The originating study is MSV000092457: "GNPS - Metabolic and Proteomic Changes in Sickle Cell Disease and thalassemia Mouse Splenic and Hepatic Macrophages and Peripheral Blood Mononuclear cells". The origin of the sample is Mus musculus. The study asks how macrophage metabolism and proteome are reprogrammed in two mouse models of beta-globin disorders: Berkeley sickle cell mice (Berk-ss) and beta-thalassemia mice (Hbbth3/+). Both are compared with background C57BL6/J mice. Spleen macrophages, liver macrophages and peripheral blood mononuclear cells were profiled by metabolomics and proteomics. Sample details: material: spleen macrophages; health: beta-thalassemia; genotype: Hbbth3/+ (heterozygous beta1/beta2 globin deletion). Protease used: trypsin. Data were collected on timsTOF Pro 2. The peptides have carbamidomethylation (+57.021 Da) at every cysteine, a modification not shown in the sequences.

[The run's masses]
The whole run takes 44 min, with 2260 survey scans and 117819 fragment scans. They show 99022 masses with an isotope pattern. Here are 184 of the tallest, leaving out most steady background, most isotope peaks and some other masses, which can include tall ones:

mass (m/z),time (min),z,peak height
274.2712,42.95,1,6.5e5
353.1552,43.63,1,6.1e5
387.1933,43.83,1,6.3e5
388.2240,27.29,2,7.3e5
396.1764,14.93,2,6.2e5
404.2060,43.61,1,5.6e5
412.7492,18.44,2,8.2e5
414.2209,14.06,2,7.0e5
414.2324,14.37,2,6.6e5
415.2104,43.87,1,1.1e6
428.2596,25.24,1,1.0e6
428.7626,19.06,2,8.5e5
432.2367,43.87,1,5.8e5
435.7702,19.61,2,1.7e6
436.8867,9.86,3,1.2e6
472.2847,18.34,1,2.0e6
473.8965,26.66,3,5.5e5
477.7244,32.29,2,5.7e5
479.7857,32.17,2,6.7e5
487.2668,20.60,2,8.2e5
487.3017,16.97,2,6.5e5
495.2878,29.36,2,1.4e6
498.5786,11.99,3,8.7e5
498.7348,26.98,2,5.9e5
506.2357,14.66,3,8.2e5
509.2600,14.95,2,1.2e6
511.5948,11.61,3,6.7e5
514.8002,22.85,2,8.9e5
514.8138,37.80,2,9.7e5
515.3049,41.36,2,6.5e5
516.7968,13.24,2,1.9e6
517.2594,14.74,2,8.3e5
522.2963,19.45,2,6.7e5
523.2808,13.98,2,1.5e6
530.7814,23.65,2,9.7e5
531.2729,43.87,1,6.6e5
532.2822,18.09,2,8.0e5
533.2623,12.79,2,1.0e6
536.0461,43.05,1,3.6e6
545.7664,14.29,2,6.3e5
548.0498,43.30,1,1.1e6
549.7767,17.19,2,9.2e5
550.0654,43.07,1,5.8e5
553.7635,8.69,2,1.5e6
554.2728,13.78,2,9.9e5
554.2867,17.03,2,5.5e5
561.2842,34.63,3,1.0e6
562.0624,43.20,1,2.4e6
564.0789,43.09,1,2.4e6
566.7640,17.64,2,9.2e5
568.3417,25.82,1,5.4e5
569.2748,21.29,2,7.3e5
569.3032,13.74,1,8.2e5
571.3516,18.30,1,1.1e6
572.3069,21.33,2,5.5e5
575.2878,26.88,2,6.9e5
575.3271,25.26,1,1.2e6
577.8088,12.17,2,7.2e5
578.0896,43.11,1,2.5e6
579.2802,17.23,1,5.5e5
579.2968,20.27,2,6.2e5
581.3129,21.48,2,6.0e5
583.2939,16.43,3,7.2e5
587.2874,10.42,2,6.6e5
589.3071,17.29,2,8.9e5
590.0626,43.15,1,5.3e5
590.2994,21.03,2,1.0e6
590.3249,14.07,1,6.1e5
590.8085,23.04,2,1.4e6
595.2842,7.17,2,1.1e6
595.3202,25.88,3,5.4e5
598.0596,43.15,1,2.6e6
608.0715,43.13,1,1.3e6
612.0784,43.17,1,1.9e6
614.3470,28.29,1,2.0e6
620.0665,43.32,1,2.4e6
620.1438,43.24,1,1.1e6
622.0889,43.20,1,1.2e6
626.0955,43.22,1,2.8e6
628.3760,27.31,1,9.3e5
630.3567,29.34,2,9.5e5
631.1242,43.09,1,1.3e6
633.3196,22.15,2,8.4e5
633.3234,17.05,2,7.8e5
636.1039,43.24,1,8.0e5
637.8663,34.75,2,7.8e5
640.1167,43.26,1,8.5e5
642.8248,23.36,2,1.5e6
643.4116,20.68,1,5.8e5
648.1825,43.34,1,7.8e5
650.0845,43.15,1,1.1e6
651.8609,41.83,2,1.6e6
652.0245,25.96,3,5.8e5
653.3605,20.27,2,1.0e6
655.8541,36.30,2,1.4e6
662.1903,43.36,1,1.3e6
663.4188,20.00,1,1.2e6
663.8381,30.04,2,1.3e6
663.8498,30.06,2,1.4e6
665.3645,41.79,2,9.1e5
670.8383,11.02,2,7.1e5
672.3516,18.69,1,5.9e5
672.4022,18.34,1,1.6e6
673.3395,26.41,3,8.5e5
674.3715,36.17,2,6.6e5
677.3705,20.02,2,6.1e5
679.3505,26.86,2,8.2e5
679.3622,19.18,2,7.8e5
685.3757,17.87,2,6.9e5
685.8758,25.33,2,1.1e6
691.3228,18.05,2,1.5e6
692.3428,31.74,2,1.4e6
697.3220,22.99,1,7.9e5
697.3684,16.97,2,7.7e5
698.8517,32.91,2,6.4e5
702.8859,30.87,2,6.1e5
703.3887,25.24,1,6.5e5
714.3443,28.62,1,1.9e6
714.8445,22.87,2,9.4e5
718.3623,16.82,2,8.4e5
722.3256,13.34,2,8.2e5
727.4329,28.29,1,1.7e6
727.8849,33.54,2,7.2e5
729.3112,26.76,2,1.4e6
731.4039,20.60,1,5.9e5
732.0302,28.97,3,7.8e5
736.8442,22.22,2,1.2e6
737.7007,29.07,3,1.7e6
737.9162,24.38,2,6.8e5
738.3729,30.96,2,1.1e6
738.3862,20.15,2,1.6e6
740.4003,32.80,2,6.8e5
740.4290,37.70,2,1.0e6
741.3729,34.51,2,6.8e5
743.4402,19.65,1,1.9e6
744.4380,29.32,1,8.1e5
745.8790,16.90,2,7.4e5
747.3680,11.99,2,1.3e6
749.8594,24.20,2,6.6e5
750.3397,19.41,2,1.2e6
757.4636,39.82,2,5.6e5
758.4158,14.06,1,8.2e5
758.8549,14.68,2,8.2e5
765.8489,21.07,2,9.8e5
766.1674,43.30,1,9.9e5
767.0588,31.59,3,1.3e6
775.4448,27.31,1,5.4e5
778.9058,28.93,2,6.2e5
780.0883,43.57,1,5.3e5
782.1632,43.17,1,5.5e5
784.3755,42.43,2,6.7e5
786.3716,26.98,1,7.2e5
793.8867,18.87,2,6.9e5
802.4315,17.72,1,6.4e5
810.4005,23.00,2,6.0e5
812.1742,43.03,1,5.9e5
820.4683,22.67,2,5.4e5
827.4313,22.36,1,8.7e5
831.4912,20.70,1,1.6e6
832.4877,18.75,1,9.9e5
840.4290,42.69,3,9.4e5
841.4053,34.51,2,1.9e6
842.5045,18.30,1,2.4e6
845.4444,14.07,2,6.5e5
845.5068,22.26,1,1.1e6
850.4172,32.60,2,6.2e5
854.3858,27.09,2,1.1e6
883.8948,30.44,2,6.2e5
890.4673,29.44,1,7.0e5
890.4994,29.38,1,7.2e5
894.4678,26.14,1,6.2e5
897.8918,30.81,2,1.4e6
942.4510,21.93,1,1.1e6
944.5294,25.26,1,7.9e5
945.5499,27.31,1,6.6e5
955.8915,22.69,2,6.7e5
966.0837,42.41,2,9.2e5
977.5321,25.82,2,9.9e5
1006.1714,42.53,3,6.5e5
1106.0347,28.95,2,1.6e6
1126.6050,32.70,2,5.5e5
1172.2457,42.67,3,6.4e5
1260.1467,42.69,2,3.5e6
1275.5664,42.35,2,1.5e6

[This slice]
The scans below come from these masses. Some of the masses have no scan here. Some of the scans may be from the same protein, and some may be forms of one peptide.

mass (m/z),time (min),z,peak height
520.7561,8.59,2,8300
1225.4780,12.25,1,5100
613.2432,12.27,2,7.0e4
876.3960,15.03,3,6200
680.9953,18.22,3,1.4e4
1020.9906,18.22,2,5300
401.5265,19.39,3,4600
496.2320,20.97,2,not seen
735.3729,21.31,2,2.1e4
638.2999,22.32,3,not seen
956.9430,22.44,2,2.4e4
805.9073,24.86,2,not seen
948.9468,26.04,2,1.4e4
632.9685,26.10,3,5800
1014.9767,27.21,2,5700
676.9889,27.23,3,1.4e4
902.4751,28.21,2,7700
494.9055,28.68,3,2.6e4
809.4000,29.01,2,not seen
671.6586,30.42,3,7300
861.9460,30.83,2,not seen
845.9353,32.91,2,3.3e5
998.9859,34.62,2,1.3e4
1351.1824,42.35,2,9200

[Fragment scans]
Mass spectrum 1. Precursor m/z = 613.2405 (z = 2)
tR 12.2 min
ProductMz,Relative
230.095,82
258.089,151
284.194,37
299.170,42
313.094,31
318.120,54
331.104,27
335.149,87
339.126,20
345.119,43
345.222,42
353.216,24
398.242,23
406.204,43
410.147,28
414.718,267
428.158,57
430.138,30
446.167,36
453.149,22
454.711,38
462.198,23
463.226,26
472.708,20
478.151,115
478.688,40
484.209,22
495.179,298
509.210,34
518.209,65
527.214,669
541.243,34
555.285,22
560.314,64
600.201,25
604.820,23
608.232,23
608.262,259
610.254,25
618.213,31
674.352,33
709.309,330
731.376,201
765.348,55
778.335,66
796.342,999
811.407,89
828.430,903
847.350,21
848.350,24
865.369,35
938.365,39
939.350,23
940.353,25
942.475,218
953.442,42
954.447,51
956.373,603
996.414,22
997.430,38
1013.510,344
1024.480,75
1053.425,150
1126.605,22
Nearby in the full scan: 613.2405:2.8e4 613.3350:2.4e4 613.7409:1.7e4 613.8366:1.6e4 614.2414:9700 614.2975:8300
Call: GDPCSTICCR (0.99)
Peak identities: 335.149 [y2 +CR]; 495.179 [y3 +C]; 608.262 [y4 +I]; 709.309 [y5 +T]; 796.342 [y6 +S]; 956.373 [y7 +C]; 478.688 [y7++]; 1053.425 [y8 +P]; 527.214 [y8++]; 430.138 [b4]; 618.213 [b6 +ST]; 318.120 [y2-NH3]; 478.151 [y3-NH3]; 778.335 [y6-H2O]; 938.365 [y7-H2O]; 939.350 [y7-NH3]; 518.209 [y8-H2O++]; 600.201 [b6-H2O]; 230.095 [internal PC-CO]; 258.089 [internal PC]; 345.119 [internal PCS]; 446.167 [internal PCST]; 462.198 [internal CSTI]; 940.353 [y7-NH3 isotope]
Probable second peptide in the scan: VLANPGNSQVAR [z=2] - 284.194 [b3]; 345.222 [y3]; 560.314 [y5]; 674.352 [y6]; 731.376 [y7]; 828.430 [y8]; 942.475 [y9]; 1013.510 [y10]

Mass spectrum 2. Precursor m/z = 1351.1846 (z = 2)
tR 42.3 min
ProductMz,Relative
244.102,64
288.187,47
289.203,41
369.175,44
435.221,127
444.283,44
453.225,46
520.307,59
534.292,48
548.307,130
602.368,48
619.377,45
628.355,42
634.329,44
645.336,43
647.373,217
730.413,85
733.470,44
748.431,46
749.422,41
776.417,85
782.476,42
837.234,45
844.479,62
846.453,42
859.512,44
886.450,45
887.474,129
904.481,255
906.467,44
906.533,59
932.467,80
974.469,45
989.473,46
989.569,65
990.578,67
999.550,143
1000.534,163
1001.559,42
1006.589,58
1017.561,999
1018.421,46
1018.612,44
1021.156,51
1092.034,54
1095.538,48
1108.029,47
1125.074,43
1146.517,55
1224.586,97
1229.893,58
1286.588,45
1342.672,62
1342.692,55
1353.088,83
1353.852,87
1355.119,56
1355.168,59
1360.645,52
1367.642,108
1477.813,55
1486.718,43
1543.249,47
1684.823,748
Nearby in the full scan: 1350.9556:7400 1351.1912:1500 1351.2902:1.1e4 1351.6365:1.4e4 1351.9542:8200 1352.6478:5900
Call: GTLYIVEQIPTYVEYSDQTNVLR (0.99)
Peak identities: 602.368 [y5]; 730.413 [y6 +Q]; 932.467 [y8 +SD]; 1095.538 [y9 +Y]; 1224.586 [y10 +E]; 1486.718 [y12 +YV]; 1684.823 [y14 +PT]; 435.221 [b4]; 548.307 [b5 +I]; 647.373 [b6 +V]; 776.417 [b7 +E]; 904.481 [b8 +Q]; 1017.561 [b9 +I]; 1477.813 [b13]; 1125.074 [y19-H2O++]; 886.450 [b8-H2O]; 999.550 [b9-H2O]; 1000.534 [b9-NH3]; 619.377 [a6]; 989.569 [a9]; 1342.672 [parent-NH3++]; 990.578 [a9 isotope]

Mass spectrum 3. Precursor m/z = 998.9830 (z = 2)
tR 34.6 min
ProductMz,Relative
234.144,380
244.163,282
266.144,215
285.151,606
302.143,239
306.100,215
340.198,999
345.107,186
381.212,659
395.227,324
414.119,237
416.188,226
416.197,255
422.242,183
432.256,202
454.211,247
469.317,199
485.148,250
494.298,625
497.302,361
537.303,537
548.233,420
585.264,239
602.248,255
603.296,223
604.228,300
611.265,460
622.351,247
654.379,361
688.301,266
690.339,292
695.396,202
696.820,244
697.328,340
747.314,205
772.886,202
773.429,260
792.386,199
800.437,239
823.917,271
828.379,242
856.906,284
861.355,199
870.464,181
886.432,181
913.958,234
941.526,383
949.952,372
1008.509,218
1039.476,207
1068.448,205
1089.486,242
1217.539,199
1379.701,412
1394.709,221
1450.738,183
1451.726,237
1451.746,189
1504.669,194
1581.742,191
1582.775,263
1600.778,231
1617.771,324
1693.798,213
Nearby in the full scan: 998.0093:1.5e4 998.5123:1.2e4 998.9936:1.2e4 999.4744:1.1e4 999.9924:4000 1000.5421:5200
Call: VANMMAEGGKEWAQIFSK (0.99)
Peak identities: 234.144 [y2 +SK]; 381.212 [y3 +F]; 494.298 [y4 +I]; 622.351 [y5 +Q]; 1008.509 [y8 +EWA]; 1379.701 [y12]; 690.339 [y12++]; 1450.738 [y13 +A]; 1581.742 [y14 +M]; 856.906 [y15++ +M]; 285.151 [b3 +VAN]; 416.197 [b4 +M]; 747.314 [b7 +MAE]; 861.355 [b9 +GG]; 688.301 [b13++]; 1451.746 [y13 isotope]

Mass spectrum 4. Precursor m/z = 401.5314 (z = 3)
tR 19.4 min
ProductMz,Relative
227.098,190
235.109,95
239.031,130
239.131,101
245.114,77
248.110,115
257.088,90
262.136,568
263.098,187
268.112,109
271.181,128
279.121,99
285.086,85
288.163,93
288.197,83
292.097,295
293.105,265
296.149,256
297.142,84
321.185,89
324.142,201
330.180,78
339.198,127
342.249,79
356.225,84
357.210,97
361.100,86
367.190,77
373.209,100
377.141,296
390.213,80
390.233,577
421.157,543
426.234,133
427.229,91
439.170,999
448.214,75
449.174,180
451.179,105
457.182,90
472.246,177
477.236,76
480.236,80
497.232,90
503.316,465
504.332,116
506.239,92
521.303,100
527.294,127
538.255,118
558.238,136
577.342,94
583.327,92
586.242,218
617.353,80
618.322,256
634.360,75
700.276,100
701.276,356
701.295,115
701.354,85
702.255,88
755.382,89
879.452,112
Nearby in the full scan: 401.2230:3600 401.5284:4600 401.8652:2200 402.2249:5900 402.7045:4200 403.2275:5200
Call: HWDFNIKDK (0.99)
Peak identities: 262.136 [y2 +DK]; 390.233 [y3 +K]; 503.316 [y4 +I]; 617.353 [y5 +N]; 879.452 [y7 +DF]; 324.142 [b2 +HW]; 439.170 [b3 +D]; 586.242 [b4 +F]; 700.276 [b5 +N]; 245.114 [y2-NH3]; 373.209 [y3-NH3]; 421.157 [b3-H2O]; 296.149 [a2]; 356.225 [internal NIK]; 357.210 [internal IKD]; 377.141 [internal DFN]

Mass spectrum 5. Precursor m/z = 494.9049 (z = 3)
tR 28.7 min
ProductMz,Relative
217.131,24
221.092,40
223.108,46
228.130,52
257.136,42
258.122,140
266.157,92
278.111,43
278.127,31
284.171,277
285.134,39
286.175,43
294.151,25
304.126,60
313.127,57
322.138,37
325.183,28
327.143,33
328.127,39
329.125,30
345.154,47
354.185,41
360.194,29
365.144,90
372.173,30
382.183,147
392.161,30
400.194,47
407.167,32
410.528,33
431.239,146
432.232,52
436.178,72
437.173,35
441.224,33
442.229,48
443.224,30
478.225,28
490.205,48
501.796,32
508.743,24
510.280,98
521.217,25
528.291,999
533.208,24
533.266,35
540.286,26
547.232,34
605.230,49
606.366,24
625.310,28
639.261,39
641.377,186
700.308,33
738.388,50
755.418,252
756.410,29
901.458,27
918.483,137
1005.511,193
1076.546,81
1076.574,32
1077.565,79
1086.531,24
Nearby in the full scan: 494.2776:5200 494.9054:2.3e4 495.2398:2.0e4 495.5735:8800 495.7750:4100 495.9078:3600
Call: GYWASYNIPFHK (0.99)
Peak identities: 284.171 [y2 +HK]; 431.239 [y3 +F]; 528.291 [y4 +P]; 641.377 [y5 +I]; 755.418 [y6 +N]; 918.483 [y7 +Y]; 1005.511 [y8 +S]; 1076.546 [y9 +A]; 221.092 [b2 +GY]; 407.167 [b3 +W]; 510.280 [y4-H2O]; 738.388 [y6-NH3]; 901.458 [y7-NH3]; 547.232 [b5-H2O]; 258.122 [internal WA]; 278.111 [internal YN]; 285.134 [internal FH]; 304.126 [internal ASY-H2O]; 322.138 [internal ASY]; 325.183 [internal NIP]; 327.143 [internal WAS-H2O]; 345.154 [internal WAS]; 365.144 [internal SYN]; 436.178 [internal ASYN]; 478.225 [internal SYNI]

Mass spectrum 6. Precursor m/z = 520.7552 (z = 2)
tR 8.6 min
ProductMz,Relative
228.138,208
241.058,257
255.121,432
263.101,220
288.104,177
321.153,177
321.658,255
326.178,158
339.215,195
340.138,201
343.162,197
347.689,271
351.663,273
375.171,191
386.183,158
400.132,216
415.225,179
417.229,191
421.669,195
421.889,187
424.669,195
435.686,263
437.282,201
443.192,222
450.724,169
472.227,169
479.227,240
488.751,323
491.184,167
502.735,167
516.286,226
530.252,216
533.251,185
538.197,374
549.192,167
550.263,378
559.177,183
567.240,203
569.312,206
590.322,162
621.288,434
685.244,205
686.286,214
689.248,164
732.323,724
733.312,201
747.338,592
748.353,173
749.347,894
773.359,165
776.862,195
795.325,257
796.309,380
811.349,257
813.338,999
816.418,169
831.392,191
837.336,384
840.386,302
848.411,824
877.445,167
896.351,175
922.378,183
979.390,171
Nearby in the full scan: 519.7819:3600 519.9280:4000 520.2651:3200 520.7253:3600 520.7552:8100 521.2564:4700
Call: not identified

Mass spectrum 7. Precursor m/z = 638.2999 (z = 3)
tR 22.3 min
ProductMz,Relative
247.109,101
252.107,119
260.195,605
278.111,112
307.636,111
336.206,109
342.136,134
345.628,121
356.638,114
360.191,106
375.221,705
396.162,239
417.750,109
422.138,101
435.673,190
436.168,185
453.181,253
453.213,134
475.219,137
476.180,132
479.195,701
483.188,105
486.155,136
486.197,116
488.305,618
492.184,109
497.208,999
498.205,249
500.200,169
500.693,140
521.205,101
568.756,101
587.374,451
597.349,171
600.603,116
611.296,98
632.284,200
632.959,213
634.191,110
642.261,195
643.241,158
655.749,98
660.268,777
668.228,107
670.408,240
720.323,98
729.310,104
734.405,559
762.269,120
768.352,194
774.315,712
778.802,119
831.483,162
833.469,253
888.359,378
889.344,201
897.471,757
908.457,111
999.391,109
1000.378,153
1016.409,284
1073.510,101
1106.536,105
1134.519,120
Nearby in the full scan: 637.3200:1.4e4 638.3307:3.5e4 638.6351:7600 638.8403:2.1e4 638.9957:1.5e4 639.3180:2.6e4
Call: HNSGTYNNQYM(ox)VLDLK (0.99)
Peak identities: 260.195 [y2 +LK]; 375.221 [y3 +D]; 488.305 [y4 +L]; 587.374 [y5 +V]; 734.405 [y6 +M(ox)]; 897.471 [y7 +Y]; 252.107 [b2 +HN]; 396.162 [b4 +SG]; 497.208 [b5 +T]; 660.268 [b6 +Y]; 774.315 [b7 +N]; 888.359 [b8 +N]; 1016.409 [b9 +Q]; 670.408 [y6-CH4SO]; 833.469 [y7-CH4SO]; 479.195 [b5-H2O]; 642.261 [b6-H2O]; 643.241 [b6-NH3]; 435.673 [b8-H2O++]; 436.168 [b8-NH3++]; 999.391 [b9-NH3]; 500.200 [b9-NH3++]; 632.284 [parent-H2O+++]; 247.109 [internal M(ox)V]; 278.111 [internal YN]; 360.191 [internal M(ox)VL]; 475.219 [internal M(ox)VLD]

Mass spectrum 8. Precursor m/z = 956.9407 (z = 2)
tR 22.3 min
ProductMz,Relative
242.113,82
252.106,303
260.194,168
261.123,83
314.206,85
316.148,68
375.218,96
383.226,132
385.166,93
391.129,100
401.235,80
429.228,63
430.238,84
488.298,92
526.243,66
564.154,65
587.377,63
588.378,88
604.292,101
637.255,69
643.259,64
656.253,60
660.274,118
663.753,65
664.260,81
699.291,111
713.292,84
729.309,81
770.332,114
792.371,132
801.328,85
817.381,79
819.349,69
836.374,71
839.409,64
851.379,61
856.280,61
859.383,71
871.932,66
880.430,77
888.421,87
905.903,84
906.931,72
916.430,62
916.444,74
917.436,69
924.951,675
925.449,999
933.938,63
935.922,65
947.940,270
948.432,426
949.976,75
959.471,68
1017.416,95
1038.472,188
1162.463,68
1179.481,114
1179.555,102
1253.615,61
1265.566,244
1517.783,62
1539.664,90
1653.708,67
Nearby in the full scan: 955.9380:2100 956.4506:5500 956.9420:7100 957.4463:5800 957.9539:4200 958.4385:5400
The same neutral mass as scan 7, in a different charge state and at about the same time. The peaks in common include that scan's b2, b6, y2, y3 and y5.
Call: HNSGTYNNQYM(ox)VLDLK (0.99)
Peak identities: 260.194 [y2 +LK]; 375.218 [y3 +D]; 587.377 [y5 +VL]; 1253.615 [y10]; 888.421 [y15++]; 252.106 [b2 +HN]; 660.274 [b6]; 1179.481 [b10]; 663.753 [b11++ +M(ox)]; 713.292 [b12++ +V]; 1653.708 [b14 +LD]; 643.259 [b6-NH3]; 1162.463 [b10-NH3]; 924.951 [parent-CH4SO++]; 947.940 [parent-H2O++]; 948.432 [parent-NH3++]; 664.260 [b11++ isotope]; 925.449 [parent-CH4SO++ isotope]

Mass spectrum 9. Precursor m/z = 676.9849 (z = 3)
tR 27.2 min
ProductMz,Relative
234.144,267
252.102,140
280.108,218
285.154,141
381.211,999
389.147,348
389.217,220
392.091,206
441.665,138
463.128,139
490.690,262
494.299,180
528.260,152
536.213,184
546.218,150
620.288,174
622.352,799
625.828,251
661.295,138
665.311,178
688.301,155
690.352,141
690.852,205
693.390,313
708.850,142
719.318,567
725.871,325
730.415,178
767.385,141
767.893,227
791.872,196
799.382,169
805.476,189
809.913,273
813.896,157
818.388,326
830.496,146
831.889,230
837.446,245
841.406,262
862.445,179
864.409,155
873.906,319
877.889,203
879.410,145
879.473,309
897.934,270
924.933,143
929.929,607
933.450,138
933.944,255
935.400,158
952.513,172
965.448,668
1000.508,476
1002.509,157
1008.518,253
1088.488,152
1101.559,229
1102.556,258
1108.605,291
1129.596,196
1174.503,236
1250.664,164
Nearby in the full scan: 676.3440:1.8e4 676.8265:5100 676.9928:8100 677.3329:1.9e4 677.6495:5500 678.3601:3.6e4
Compared with scan 3, the neutral mass is about 31.98 Da heavier. Recurring here: scan 3's b3, y2, y3, y4, y5, y8 and y12++.
Call: VANM(ox)M(ox)AEGGKEWAQIFSK (0.99)
Peak identities: 234.144 [y2 +SK]; 381.211 [y3 +F]; 494.299 [y4 +I]; 622.352 [y5 +Q]; 693.390 [y6 +A]; 879.473 [y7 +W]; 1008.518 [y8 +E]; 1250.664 [y11 +GGK]; 625.828 [y11++]; 690.352 [y12++ +E]; 725.871 [y13++ +A]; 799.382 [y14++ +M(ox)]; 929.929 [y16++ +NM(ox)]; 620.288 [y16+++]; 965.448 [y17++ +A]; 285.154 [b3 +VAN]; 862.445 [y7-NH3]; 767.385 [y14-CH4SO++]; 864.409 [y15-NH3++]; 897.934 [y16-CH4SO++]; 933.450 [y17-CH4SO++]; 389.217 [internal QIF]; 690.852 [y12++ isotope]; 767.893 [y14-CH4SO++ isotope]; 933.944 [y17-CH4SO++ isotope]

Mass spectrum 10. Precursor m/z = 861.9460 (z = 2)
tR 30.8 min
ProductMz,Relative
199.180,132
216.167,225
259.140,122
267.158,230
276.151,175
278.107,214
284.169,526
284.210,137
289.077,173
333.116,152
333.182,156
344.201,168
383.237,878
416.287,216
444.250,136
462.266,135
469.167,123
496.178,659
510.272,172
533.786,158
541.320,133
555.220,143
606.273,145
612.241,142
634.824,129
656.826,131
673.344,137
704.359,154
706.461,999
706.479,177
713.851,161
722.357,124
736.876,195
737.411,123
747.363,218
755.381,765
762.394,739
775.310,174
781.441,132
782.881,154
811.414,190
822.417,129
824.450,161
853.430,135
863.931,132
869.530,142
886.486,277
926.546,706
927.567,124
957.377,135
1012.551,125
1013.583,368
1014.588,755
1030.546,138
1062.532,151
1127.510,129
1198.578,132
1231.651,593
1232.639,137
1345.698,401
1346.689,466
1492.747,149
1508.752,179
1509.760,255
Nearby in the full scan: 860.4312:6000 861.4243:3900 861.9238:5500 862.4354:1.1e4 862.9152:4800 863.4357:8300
Call: TIYNW(diox)SGYPLLVHK (0.90)
Peak identities: 284.169 [y2 +HK]; 383.237 [y3 +V]; 706.461 [y6 +PLL]; 869.530 [y7 +Y]; 926.546 [y8 +G]; 1013.583 [y9 +S]; 1231.651 [y10 +W(diox)]; 1345.698 [y11 +N]; 673.344 [y11++]; 1508.752 [y12 +Y]; 811.414 [y13++ +I]; 853.430 [parent-NH3++]; 1509.760 [y12 isotope]

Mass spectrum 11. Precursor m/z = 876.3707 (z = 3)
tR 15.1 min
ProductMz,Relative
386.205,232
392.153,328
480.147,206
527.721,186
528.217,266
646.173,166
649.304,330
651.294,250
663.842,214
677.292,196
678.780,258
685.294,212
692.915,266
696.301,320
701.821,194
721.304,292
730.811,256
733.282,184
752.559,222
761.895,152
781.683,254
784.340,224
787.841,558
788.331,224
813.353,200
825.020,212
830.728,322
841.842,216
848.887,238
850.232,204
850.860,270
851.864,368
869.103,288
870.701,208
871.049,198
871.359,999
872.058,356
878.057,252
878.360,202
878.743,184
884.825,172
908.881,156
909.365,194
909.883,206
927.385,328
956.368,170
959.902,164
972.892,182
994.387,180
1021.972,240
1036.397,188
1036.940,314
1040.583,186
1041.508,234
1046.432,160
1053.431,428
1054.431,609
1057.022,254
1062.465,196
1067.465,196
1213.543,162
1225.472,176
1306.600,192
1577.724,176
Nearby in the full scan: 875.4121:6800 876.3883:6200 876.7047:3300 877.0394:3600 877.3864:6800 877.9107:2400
Call: YNNYKEDPYSKGDPCSTICCR (0.90)
Peak identities: 956.368 [y7]; 1053.431 [y8 +P]; 1225.472 [y10 +GD]; 677.292 [y11++ +K]; 850.860 [y14++ +PYS]; 972.892 [y16++ +ED]; 1036.940 [y17++ +K]; 392.153 [b3 +YNN]; 927.385 [b7]; 701.821 [b11++]; 787.841 [b13++ +GD]; 959.902 [b16++ +PCS]; 1036.397 [y8-NH3]; 841.842 [y14-H2O++]; 909.365 [b7-H2O]; 870.701 [parent-NH3+++]

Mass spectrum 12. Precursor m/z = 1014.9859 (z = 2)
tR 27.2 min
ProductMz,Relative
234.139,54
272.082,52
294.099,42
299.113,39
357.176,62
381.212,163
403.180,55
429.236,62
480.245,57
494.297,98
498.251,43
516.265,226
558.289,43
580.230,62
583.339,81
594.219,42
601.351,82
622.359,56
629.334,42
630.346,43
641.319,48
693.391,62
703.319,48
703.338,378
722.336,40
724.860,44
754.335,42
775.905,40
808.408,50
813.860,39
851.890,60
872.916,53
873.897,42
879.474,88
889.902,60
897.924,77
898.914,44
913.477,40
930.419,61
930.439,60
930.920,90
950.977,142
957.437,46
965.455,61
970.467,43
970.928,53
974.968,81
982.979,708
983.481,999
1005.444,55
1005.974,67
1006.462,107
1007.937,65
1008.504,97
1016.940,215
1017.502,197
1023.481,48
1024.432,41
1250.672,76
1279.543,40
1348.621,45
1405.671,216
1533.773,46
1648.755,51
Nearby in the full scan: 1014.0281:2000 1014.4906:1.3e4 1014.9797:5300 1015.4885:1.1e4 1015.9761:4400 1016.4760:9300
The same neutral mass as scan 9, in a different charge state and at about the same time. Shared peaks include scan 9's y3, y4, y5, y6, y7, y8, y11 and y17++.
Call: VANM(ox)M(ox)AEGGKEWAQIFSK (0.99)
Peak identities: 381.212 [y3 +FSK]; 494.297 [y4 +I]; 622.359 [y5 +Q]; 693.391 [y6 +A]; 879.474 [y7 +W]; 1008.504 [y8 +E]; 1250.672 [y11 +GGK]; 872.916 [y15++]; 965.455 [y17++ +AN]; 1648.755 [b15]; 1533.773 [y14-CH4SO]; 889.902 [b16-NH3++]; 982.979 [parent-CH4SO++]; 1005.974 [parent-H2O++]; 1006.462 [parent-NH3++]; 983.481 [parent-CH4SO++ isotope]

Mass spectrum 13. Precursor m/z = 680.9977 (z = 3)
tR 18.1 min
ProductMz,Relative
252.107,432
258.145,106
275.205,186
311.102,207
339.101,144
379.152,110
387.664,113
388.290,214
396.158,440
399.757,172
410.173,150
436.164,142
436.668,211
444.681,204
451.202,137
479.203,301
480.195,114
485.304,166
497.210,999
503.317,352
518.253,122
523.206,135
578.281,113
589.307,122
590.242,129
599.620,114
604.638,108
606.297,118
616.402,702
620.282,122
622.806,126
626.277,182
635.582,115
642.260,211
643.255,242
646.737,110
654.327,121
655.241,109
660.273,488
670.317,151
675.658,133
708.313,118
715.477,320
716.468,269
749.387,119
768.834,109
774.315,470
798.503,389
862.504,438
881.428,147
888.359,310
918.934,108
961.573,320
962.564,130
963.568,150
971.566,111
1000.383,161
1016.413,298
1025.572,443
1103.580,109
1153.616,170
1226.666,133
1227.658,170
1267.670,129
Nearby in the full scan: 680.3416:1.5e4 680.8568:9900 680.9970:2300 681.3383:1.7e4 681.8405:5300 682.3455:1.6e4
Compared with scan 7, this peptide measures about 128.09 Da heavier. Shared peaks include that scan's b2, b4, b5, b6, b7, b8 and b9. Moved by the same mass: that scan's y2 to 388.290 (y3 here), y3 to 503.317 (y4 here), y4 to 616.402 (y5 here), y5 to 715.477 (y6 here), y6 to 862.504 (y7 here).
Call: HNSGTYNNQYM(ox)VLDLKK (0.99)
Peak identities: 275.205 [y2 +KK]; 388.290 [y3 +L]; 503.317 [y4 +D]; 616.402 [y5 +L]; 715.477 [y6 +V]; 862.504 [y7 +M(ox)]; 1025.572 [y8 +Y]; 1153.616 [y9 +Q]; 1267.670 [y10 +N]; 252.107 [b2 +HN]; 396.158 [b4 +SG]; 497.210 [b5 +T]; 660.273 [b6 +Y]; 774.315 [b7 +N]; 387.664 [b7++]; 888.359 [b8 +N]; 444.681 [b8++]; 1016.413 [b9 +Q]; 590.242 [b10++ +Y]; 485.304 [y4-H2O]; 798.503 [y7-CH4SO]; 961.573 [y8-CH4SO]; 479.203 [b5-H2O]; 642.260 [b6-H2O]; 379.152 [b7-NH3++]; 436.164 [b8-NH3++]; 655.241 [b11-NH3++]; 311.102 [internal YM(ox)]; 410.173 [internal YM(ox)V]

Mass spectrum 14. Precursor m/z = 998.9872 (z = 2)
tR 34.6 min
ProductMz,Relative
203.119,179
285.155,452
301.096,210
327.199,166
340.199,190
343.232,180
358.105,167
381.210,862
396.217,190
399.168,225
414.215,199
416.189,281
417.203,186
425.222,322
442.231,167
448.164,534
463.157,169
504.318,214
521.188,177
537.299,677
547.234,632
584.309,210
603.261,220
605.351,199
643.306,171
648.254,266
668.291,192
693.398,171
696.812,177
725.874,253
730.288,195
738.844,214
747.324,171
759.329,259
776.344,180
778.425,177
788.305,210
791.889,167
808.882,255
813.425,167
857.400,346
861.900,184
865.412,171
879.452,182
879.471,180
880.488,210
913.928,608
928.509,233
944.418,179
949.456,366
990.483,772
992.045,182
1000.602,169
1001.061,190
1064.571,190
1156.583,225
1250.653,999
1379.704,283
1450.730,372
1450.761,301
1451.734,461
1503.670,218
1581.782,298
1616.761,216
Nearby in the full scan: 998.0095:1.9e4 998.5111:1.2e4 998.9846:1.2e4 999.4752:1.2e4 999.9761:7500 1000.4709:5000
Same precursor as scan 3 and at about the same time. The peaks in common include scan 3's b3, b4, b7, y3, y12 and y13.
Call: VANMMAEGGKEWAQIFSK (0.99)
Peak identities: 381.210 [y3 +FSK]; 693.398 [y6 +AQI]; 879.471 [y7 +W]; 1250.653 [y11]; 1379.704 [y12 +E]; 1450.730 [y13 +A]; 725.874 [y13++]; 1581.782 [y14 +M]; 913.928 [y16++ +NM]; 949.456 [y17++ +A]; 285.155 [b3 +VAN]; 416.189 [b4 +M]; 547.234 [b5 +M]; 747.324 [b7 +AE]; 1503.670 [b14]; 1616.761 [b15 +I]; 808.882 [b15++]; 399.168 [b4-NH3]; 730.288 [b7-NH3]; 990.483 [parent-NH3++]; 1451.734 [y13 isotope]

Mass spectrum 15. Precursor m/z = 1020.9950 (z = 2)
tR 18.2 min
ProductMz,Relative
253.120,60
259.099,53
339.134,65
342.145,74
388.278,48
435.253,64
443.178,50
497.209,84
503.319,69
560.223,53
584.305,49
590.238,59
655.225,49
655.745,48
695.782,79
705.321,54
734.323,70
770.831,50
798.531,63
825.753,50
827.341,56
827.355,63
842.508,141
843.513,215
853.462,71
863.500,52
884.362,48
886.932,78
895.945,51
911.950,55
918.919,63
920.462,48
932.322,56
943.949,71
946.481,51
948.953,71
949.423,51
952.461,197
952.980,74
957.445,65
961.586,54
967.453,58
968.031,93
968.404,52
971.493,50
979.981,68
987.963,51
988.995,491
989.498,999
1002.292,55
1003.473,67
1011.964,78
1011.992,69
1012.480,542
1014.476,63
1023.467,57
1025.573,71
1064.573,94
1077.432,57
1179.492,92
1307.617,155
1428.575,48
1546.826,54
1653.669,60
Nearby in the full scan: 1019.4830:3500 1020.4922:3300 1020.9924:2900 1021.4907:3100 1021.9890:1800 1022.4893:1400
Same neutral mass as scan 13, at another charge and at about the same time. Recurring here: that scan's b5, b10++, y4 and y8.
Call: HNSGTYNNQYM(ox)VLDLKK (0.90)
Peak identities: 503.319 [y4]; 1025.573 [y8]; 952.461 [y16++]; 497.209 [b5]; 1179.492 [b10]; 590.238 [b10++]; 1653.669 [b14]; 827.355 [b14++]; 886.932 [y15-NH3++]; 920.462 [y16-CH4SO++]; 943.949 [y16-NH3++]; 988.995 [parent-CH4SO++]; 1011.992 [parent-H2O++]; 1012.480 [parent-NH3++]; 989.498 [parent-CH4SO++ isotope]

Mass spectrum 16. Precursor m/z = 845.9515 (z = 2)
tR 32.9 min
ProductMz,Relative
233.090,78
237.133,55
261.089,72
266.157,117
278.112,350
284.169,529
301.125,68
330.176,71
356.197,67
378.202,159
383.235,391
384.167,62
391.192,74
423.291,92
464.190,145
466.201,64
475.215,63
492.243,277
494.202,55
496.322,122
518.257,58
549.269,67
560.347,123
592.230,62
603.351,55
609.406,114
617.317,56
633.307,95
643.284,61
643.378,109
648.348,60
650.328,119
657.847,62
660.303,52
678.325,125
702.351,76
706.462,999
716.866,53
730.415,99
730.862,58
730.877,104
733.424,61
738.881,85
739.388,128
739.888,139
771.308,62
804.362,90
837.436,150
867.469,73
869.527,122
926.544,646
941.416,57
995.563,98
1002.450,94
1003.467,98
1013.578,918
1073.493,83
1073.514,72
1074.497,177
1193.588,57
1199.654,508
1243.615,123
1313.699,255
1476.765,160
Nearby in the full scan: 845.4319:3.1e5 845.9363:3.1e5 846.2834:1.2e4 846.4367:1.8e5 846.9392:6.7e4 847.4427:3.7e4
Relative to scan 10, the neutral mass is about 31.99 Da lighter. Recurring here: that scan's y2, y3, y6, y7, y8 and y9. Moved by the same mass: scan 10's y10 to 1199.654, y11 to 1313.699, y12 to 1476.765.
Call: TIYNWSGYPLLVHK (0.99)
Peak identities: 284.169 [y2 +HK]; 383.235 [y3 +V]; 496.322 [y4 +L]; 609.406 [y5 +L]; 706.462 [y6 +P]; 869.527 [y7 +Y]; 926.544 [y8 +G]; 1013.578 [y9 +S]; 1199.654 [y10 +W]; 1313.699 [y11 +N]; 1476.765 [y12 +Y]; 738.881 [y12++]; 378.202 [b3 +TIY]; 492.243 [b4 +N]; 678.325 [b5 +W]; 995.563 [y9-H2O]; 648.348 [y11-H2O++]; 475.215 [b4-NH3]; 660.303 [b5-H2O]; 804.362 [b7-H2O]; 650.328 [a5]; 837.436 [parent-NH3++]; 237.133 [internal VH]; 278.112 [internal YN]; 464.190 [internal YNW]; 494.202 [internal WSGY]; 739.388 [y12++ isotope]; 739.888 [y12++ 2nd isotope]

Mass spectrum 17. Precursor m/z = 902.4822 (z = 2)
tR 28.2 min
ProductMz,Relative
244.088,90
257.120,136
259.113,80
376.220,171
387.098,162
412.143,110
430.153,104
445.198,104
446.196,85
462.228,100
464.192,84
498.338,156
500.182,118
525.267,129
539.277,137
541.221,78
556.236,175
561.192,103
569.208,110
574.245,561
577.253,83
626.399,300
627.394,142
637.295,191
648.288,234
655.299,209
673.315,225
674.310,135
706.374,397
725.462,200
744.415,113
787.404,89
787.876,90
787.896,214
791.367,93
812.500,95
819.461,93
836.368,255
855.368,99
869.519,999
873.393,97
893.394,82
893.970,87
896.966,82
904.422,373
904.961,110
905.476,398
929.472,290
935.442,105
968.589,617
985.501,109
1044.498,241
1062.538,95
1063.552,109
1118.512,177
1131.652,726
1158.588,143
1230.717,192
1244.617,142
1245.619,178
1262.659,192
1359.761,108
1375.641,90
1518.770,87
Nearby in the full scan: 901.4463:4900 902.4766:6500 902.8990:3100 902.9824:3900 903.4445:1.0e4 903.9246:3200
Call: STQQEVYVGSVQPILR (0.99)
Peak identities: 498.338 [y4]; 626.399 [y5 +Q]; 725.462 [y6 +V]; 812.500 [y7 +S]; 869.519 [y8 +G]; 968.589 [y9 +V]; 1131.652 [y10 +Y]; 1230.717 [y11 +V]; 1359.761 [y12 +E]; 744.415 [y13++ +Q]; 445.198 [b4]; 574.245 [b5 +E]; 673.315 [b6 +V]; 836.368 [b7 +Y]; 935.442 [b8 +V]; 556.236 [b5-H2O]; 655.299 [b6-H2O]; 893.970 [parent-NH3++]
Probable second peptide in the scan: GDADAMSLDGGYIYTAGK [z=2] - 376.220 [y4]; 430.153 [b5]; 929.472 [y9]; 1044.498 [y10]; 1244.617 [y12]

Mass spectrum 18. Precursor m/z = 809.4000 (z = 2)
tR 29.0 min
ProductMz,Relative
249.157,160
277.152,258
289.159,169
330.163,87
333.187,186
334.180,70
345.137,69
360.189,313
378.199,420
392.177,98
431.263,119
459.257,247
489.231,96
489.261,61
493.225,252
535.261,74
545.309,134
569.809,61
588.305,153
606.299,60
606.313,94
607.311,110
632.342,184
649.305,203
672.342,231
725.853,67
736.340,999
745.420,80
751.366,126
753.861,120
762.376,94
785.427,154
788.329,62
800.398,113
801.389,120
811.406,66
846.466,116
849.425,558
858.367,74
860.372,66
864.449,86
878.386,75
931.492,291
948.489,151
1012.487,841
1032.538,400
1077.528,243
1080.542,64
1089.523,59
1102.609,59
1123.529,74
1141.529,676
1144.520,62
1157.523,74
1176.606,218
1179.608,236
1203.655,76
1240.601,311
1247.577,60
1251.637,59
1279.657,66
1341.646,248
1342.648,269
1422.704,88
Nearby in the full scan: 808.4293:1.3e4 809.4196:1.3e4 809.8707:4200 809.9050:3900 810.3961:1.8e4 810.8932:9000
Call: no confident match

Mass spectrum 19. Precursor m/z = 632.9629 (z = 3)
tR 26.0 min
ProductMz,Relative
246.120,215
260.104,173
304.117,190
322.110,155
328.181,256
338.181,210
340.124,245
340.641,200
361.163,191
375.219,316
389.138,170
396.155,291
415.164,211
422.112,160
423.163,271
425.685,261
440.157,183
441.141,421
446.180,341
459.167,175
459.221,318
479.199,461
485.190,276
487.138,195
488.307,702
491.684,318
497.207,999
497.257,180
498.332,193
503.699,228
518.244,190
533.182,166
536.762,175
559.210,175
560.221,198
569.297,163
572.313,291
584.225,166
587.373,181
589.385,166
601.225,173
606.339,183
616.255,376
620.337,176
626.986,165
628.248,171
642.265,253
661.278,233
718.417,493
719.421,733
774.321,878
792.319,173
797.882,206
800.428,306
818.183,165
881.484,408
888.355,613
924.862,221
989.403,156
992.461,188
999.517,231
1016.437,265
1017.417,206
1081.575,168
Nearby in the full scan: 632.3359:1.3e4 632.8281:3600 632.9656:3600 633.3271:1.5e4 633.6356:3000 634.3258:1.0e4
Compared with scan 7, this peptide measures about 16.01 Da lighter. The peaks in common include scan 7's b4, b5, b7, b8, y3, y4 and y5.
Call: HNSGTYNNQYMVLDLK (0.99)
Peak identities: 375.219 [y3 +DLK]; 488.307 [y4 +L]; 587.373 [y5 +V]; 718.417 [y6 +M]; 881.484 [y7 +Y]; 396.155 [b4]; 497.207 [b5 +T]; 774.321 [b7 +YN]; 888.355 [b8 +N]; 1016.437 [b9 +Q]; 322.110 [b3-NH3]; 479.199 [b5-H2O]; 642.265 [b6-H2O]

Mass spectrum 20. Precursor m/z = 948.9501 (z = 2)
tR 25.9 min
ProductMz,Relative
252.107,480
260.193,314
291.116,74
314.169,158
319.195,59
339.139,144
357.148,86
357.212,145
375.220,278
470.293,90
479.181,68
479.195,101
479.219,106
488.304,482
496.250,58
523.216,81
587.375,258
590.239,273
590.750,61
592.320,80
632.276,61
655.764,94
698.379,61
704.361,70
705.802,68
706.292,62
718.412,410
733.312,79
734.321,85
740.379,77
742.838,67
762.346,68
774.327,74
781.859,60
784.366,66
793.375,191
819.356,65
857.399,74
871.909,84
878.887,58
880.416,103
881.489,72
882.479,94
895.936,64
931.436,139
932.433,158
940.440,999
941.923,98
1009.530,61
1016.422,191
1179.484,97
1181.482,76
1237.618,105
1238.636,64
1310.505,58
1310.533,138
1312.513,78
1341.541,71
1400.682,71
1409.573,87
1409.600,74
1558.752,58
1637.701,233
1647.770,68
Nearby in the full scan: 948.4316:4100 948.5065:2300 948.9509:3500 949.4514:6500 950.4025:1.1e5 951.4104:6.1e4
The same neutral mass as scan 19, in a different charge state and at about the same time. The peaks in common include scan 19's b7, b9, y3, y4, y5, y6 and y7.
Call: HNSGTYNNQYMVLDLK (0.99)
Peak identities: 260.193 [y2 +LK]; 375.220 [y3 +D]; 488.304 [y4 +L]; 587.375 [y5 +V]; 718.412 [y6 +M]; 881.489 [y7 +Y]; 1009.530 [y8 +Q]; 1237.618 [y10 +NN]; 1400.682 [y11 +Y]; 1558.752 [y13 +GT]; 880.416 [y15++ +NS]; 252.107 [b2 +HN]; 339.139 [b3 +S]; 774.327 [b7]; 1016.422 [b9 +NQ]; 1179.484 [b10 +Y]; 590.239 [b10++]; 1310.533 [b11 +M]; 655.764 [b11++]; 1409.600 [b12 +V]; 1637.701 [b14 +LD]; 819.356 [b14++]; 357.212 [y3-H2O]; 470.293 [y4-H2O]; 871.909 [y15-NH3++]; 479.195 [b5-H2O]; 940.440 [parent-NH3++]; 357.148 [internal NNQ]

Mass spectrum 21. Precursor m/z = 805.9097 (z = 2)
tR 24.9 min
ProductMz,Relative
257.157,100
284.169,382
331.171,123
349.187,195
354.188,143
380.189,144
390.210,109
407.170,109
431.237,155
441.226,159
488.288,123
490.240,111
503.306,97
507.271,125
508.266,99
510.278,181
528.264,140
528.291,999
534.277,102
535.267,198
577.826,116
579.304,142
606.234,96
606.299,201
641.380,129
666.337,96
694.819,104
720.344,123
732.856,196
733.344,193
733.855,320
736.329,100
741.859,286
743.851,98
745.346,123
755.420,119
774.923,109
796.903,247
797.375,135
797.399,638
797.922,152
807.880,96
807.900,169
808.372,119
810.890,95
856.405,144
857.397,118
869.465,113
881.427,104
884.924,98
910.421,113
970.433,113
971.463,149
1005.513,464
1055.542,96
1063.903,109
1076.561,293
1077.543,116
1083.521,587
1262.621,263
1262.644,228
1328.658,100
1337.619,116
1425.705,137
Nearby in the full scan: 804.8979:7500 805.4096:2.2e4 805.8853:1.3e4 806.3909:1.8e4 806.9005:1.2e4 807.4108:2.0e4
Against scan 5, the neutral mass is about 128.11 Da heavier. Shared peaks include scan 5's y2, y3, y4, y5, y6, y8 and y9. Shifted by that mass: scan 5's b3 to 535.267 (b4 here).
Call: KGYWASYNIPFHK (0.99)
Peak identities: 284.169 [y2 +HK]; 431.237 [y3 +F]; 528.291 [y4 +P]; 641.380 [y5 +I]; 755.420 [y6 +N]; 1005.513 [y8 +SY]; 1076.561 [y9 +A]; 1262.621 [y10 +W]; 1425.705 [y11 +Y]; 741.859 [y12++ +G]; 349.187 [b3 +KGY]; 535.267 [b4 +W]; 606.299 [b5 +A]; 856.405 [b7 +SY]; 970.433 [b8 +N]; 1083.521 [b9 +I]; 732.856 [b12++ +PFH]; 510.278 [y4-H2O]; 733.344 [y12-NH3++]; 331.171 [b3-H2O]; 507.271 [a4]; 796.903 [parent-H2O++]; 797.399 [parent-NH3++]; 407.170 [internal GYW]

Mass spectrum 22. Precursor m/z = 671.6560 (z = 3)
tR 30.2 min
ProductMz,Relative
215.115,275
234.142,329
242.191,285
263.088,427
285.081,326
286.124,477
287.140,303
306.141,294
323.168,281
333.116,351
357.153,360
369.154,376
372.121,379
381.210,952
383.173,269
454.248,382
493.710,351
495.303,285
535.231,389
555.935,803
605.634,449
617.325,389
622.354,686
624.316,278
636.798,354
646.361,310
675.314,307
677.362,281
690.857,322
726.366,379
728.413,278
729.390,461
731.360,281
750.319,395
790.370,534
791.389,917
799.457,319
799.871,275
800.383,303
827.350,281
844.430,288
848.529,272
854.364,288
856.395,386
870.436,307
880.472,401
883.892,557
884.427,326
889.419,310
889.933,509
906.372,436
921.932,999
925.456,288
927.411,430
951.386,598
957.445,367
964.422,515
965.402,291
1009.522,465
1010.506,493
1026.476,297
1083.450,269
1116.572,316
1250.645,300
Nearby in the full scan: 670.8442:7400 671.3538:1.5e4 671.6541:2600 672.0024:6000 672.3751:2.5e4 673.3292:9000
Compared with scan 9, this peptide measures about 15.99 Da lighter. Shared peaks include that scan's y2, y3, y5 and y11. Shifted by that mass, divided by the ion's charge: that scan's y14++ to 791.389, y16++ to 921.932, y17++ to 957.445.
Call: VANM(ox)MAEGGKEWAQIFSK (0.80); or VANMM(ox)AEGGKEWAQIFSK (0.05)
The fragments leave the site open.
Peak identities for the leading candidate: 234.142 [y2 +SK]; 381.210 [y3 +F]; 622.354 [y5 +QI]; 1250.645 [y11]; 791.389 [y14++ +MAE]; 921.932 [y16++ +NM(ox)]; 957.445 [y17++ +A]; 617.325 [y11-NH3++]; 856.395 [y15-NH3++]; 889.933 [y16-CH4SO++]

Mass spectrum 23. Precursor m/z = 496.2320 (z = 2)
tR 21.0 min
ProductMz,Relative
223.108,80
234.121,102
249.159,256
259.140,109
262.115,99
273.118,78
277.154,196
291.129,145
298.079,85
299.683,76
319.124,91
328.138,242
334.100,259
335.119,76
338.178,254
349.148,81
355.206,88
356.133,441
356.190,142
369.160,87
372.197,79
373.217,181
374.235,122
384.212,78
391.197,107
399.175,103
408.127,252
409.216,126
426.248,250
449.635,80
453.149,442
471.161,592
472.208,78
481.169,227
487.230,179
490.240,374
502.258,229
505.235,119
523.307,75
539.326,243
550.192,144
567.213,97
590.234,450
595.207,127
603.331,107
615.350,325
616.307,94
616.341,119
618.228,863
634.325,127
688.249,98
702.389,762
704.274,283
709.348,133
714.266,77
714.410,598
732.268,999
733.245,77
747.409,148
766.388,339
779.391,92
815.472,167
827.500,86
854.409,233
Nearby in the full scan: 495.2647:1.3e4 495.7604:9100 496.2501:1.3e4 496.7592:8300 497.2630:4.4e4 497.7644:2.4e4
Call: HW(diox)DFNIK (0.90)
Peak identities: 374.235 [y3 +NIK]; 854.409 [y6 +W(diox)DF]; 356.133 [b2 +HW(diox)]; 471.161 [b3 +D]; 618.228 [b4 +F]; 732.268 [b5 +N]; 453.149 [b3-H2O]; 714.266 [b5-H2O]; 328.138 [a2]; 590.234 [a4]; 704.274 [a5]; 487.230 [parent-H2O++]; 481.169 [internal W(diox)DF]; 595.207 [internal W(diox)DFN]

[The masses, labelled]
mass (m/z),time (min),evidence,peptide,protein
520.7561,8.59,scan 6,unknown,-
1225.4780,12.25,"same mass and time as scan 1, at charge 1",GDPCSTICCR,Plbd1
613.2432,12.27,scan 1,GDPCSTICCR,Plbd1
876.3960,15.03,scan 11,YNNYKEDPYSKGDPCSTICCR,Plbd1
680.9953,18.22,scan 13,HNSGTYNNQYM(ox)VLDLKK,Plbd1
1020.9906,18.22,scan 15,HNSGTYNNQYM(ox)VLDLKK,Plbd1
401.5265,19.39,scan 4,HWDFNIKDK,Plbd1
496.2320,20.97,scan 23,HW(diox)DFNIK,Plbd1
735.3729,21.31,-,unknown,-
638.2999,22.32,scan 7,HNSGTYNNQYM(ox)VLDLK,Plbd1
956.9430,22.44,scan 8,HNSGTYNNQYM(ox)VLDLK,Plbd1
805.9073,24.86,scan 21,KGYWASYNIPFHK,Plbd1
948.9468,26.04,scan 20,HNSGTYNNQYMVLDLK,Plbd1
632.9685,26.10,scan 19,HNSGTYNNQYMVLDLK,Plbd1
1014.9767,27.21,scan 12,VANM(ox)M(ox)AEGGKEWAQIFSK,Plbd1
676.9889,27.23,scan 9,VANM(ox)M(ox)AEGGKEWAQIFSK,Plbd1
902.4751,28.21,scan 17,STQQEVYVGSVQPILR,Kif22
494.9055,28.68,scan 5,GYWASYNIPFHK,Plbd1
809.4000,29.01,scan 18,unknown,-
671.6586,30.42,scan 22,VANM(ox)MAEGGKEWAQIFSK (site uncertain),Plbd1
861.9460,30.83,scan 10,TIYNW(diox)SGYPLLVHK,Plbd1
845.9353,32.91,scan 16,TIYNWSGYPLLVHK,Plbd1
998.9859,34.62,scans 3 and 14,VANMMAEGGKEWAQIFSK,Plbd1
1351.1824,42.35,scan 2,GTLYIVEQIPTYVEYSDQTNVLR,Plbd1

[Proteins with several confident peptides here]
- Scans 1, 2, 3, 4, 5, 7, 8, 9, 10, 11, 12, 13, 14, 15, 16, 19, 20, 21, 22 and 23: 11 peptides of Phospholipase B-like 1 (Plbd1, Q8VCI0). These scans cover residues 261-269, 329-363, 373-422 and 457-477 of its 550 residues.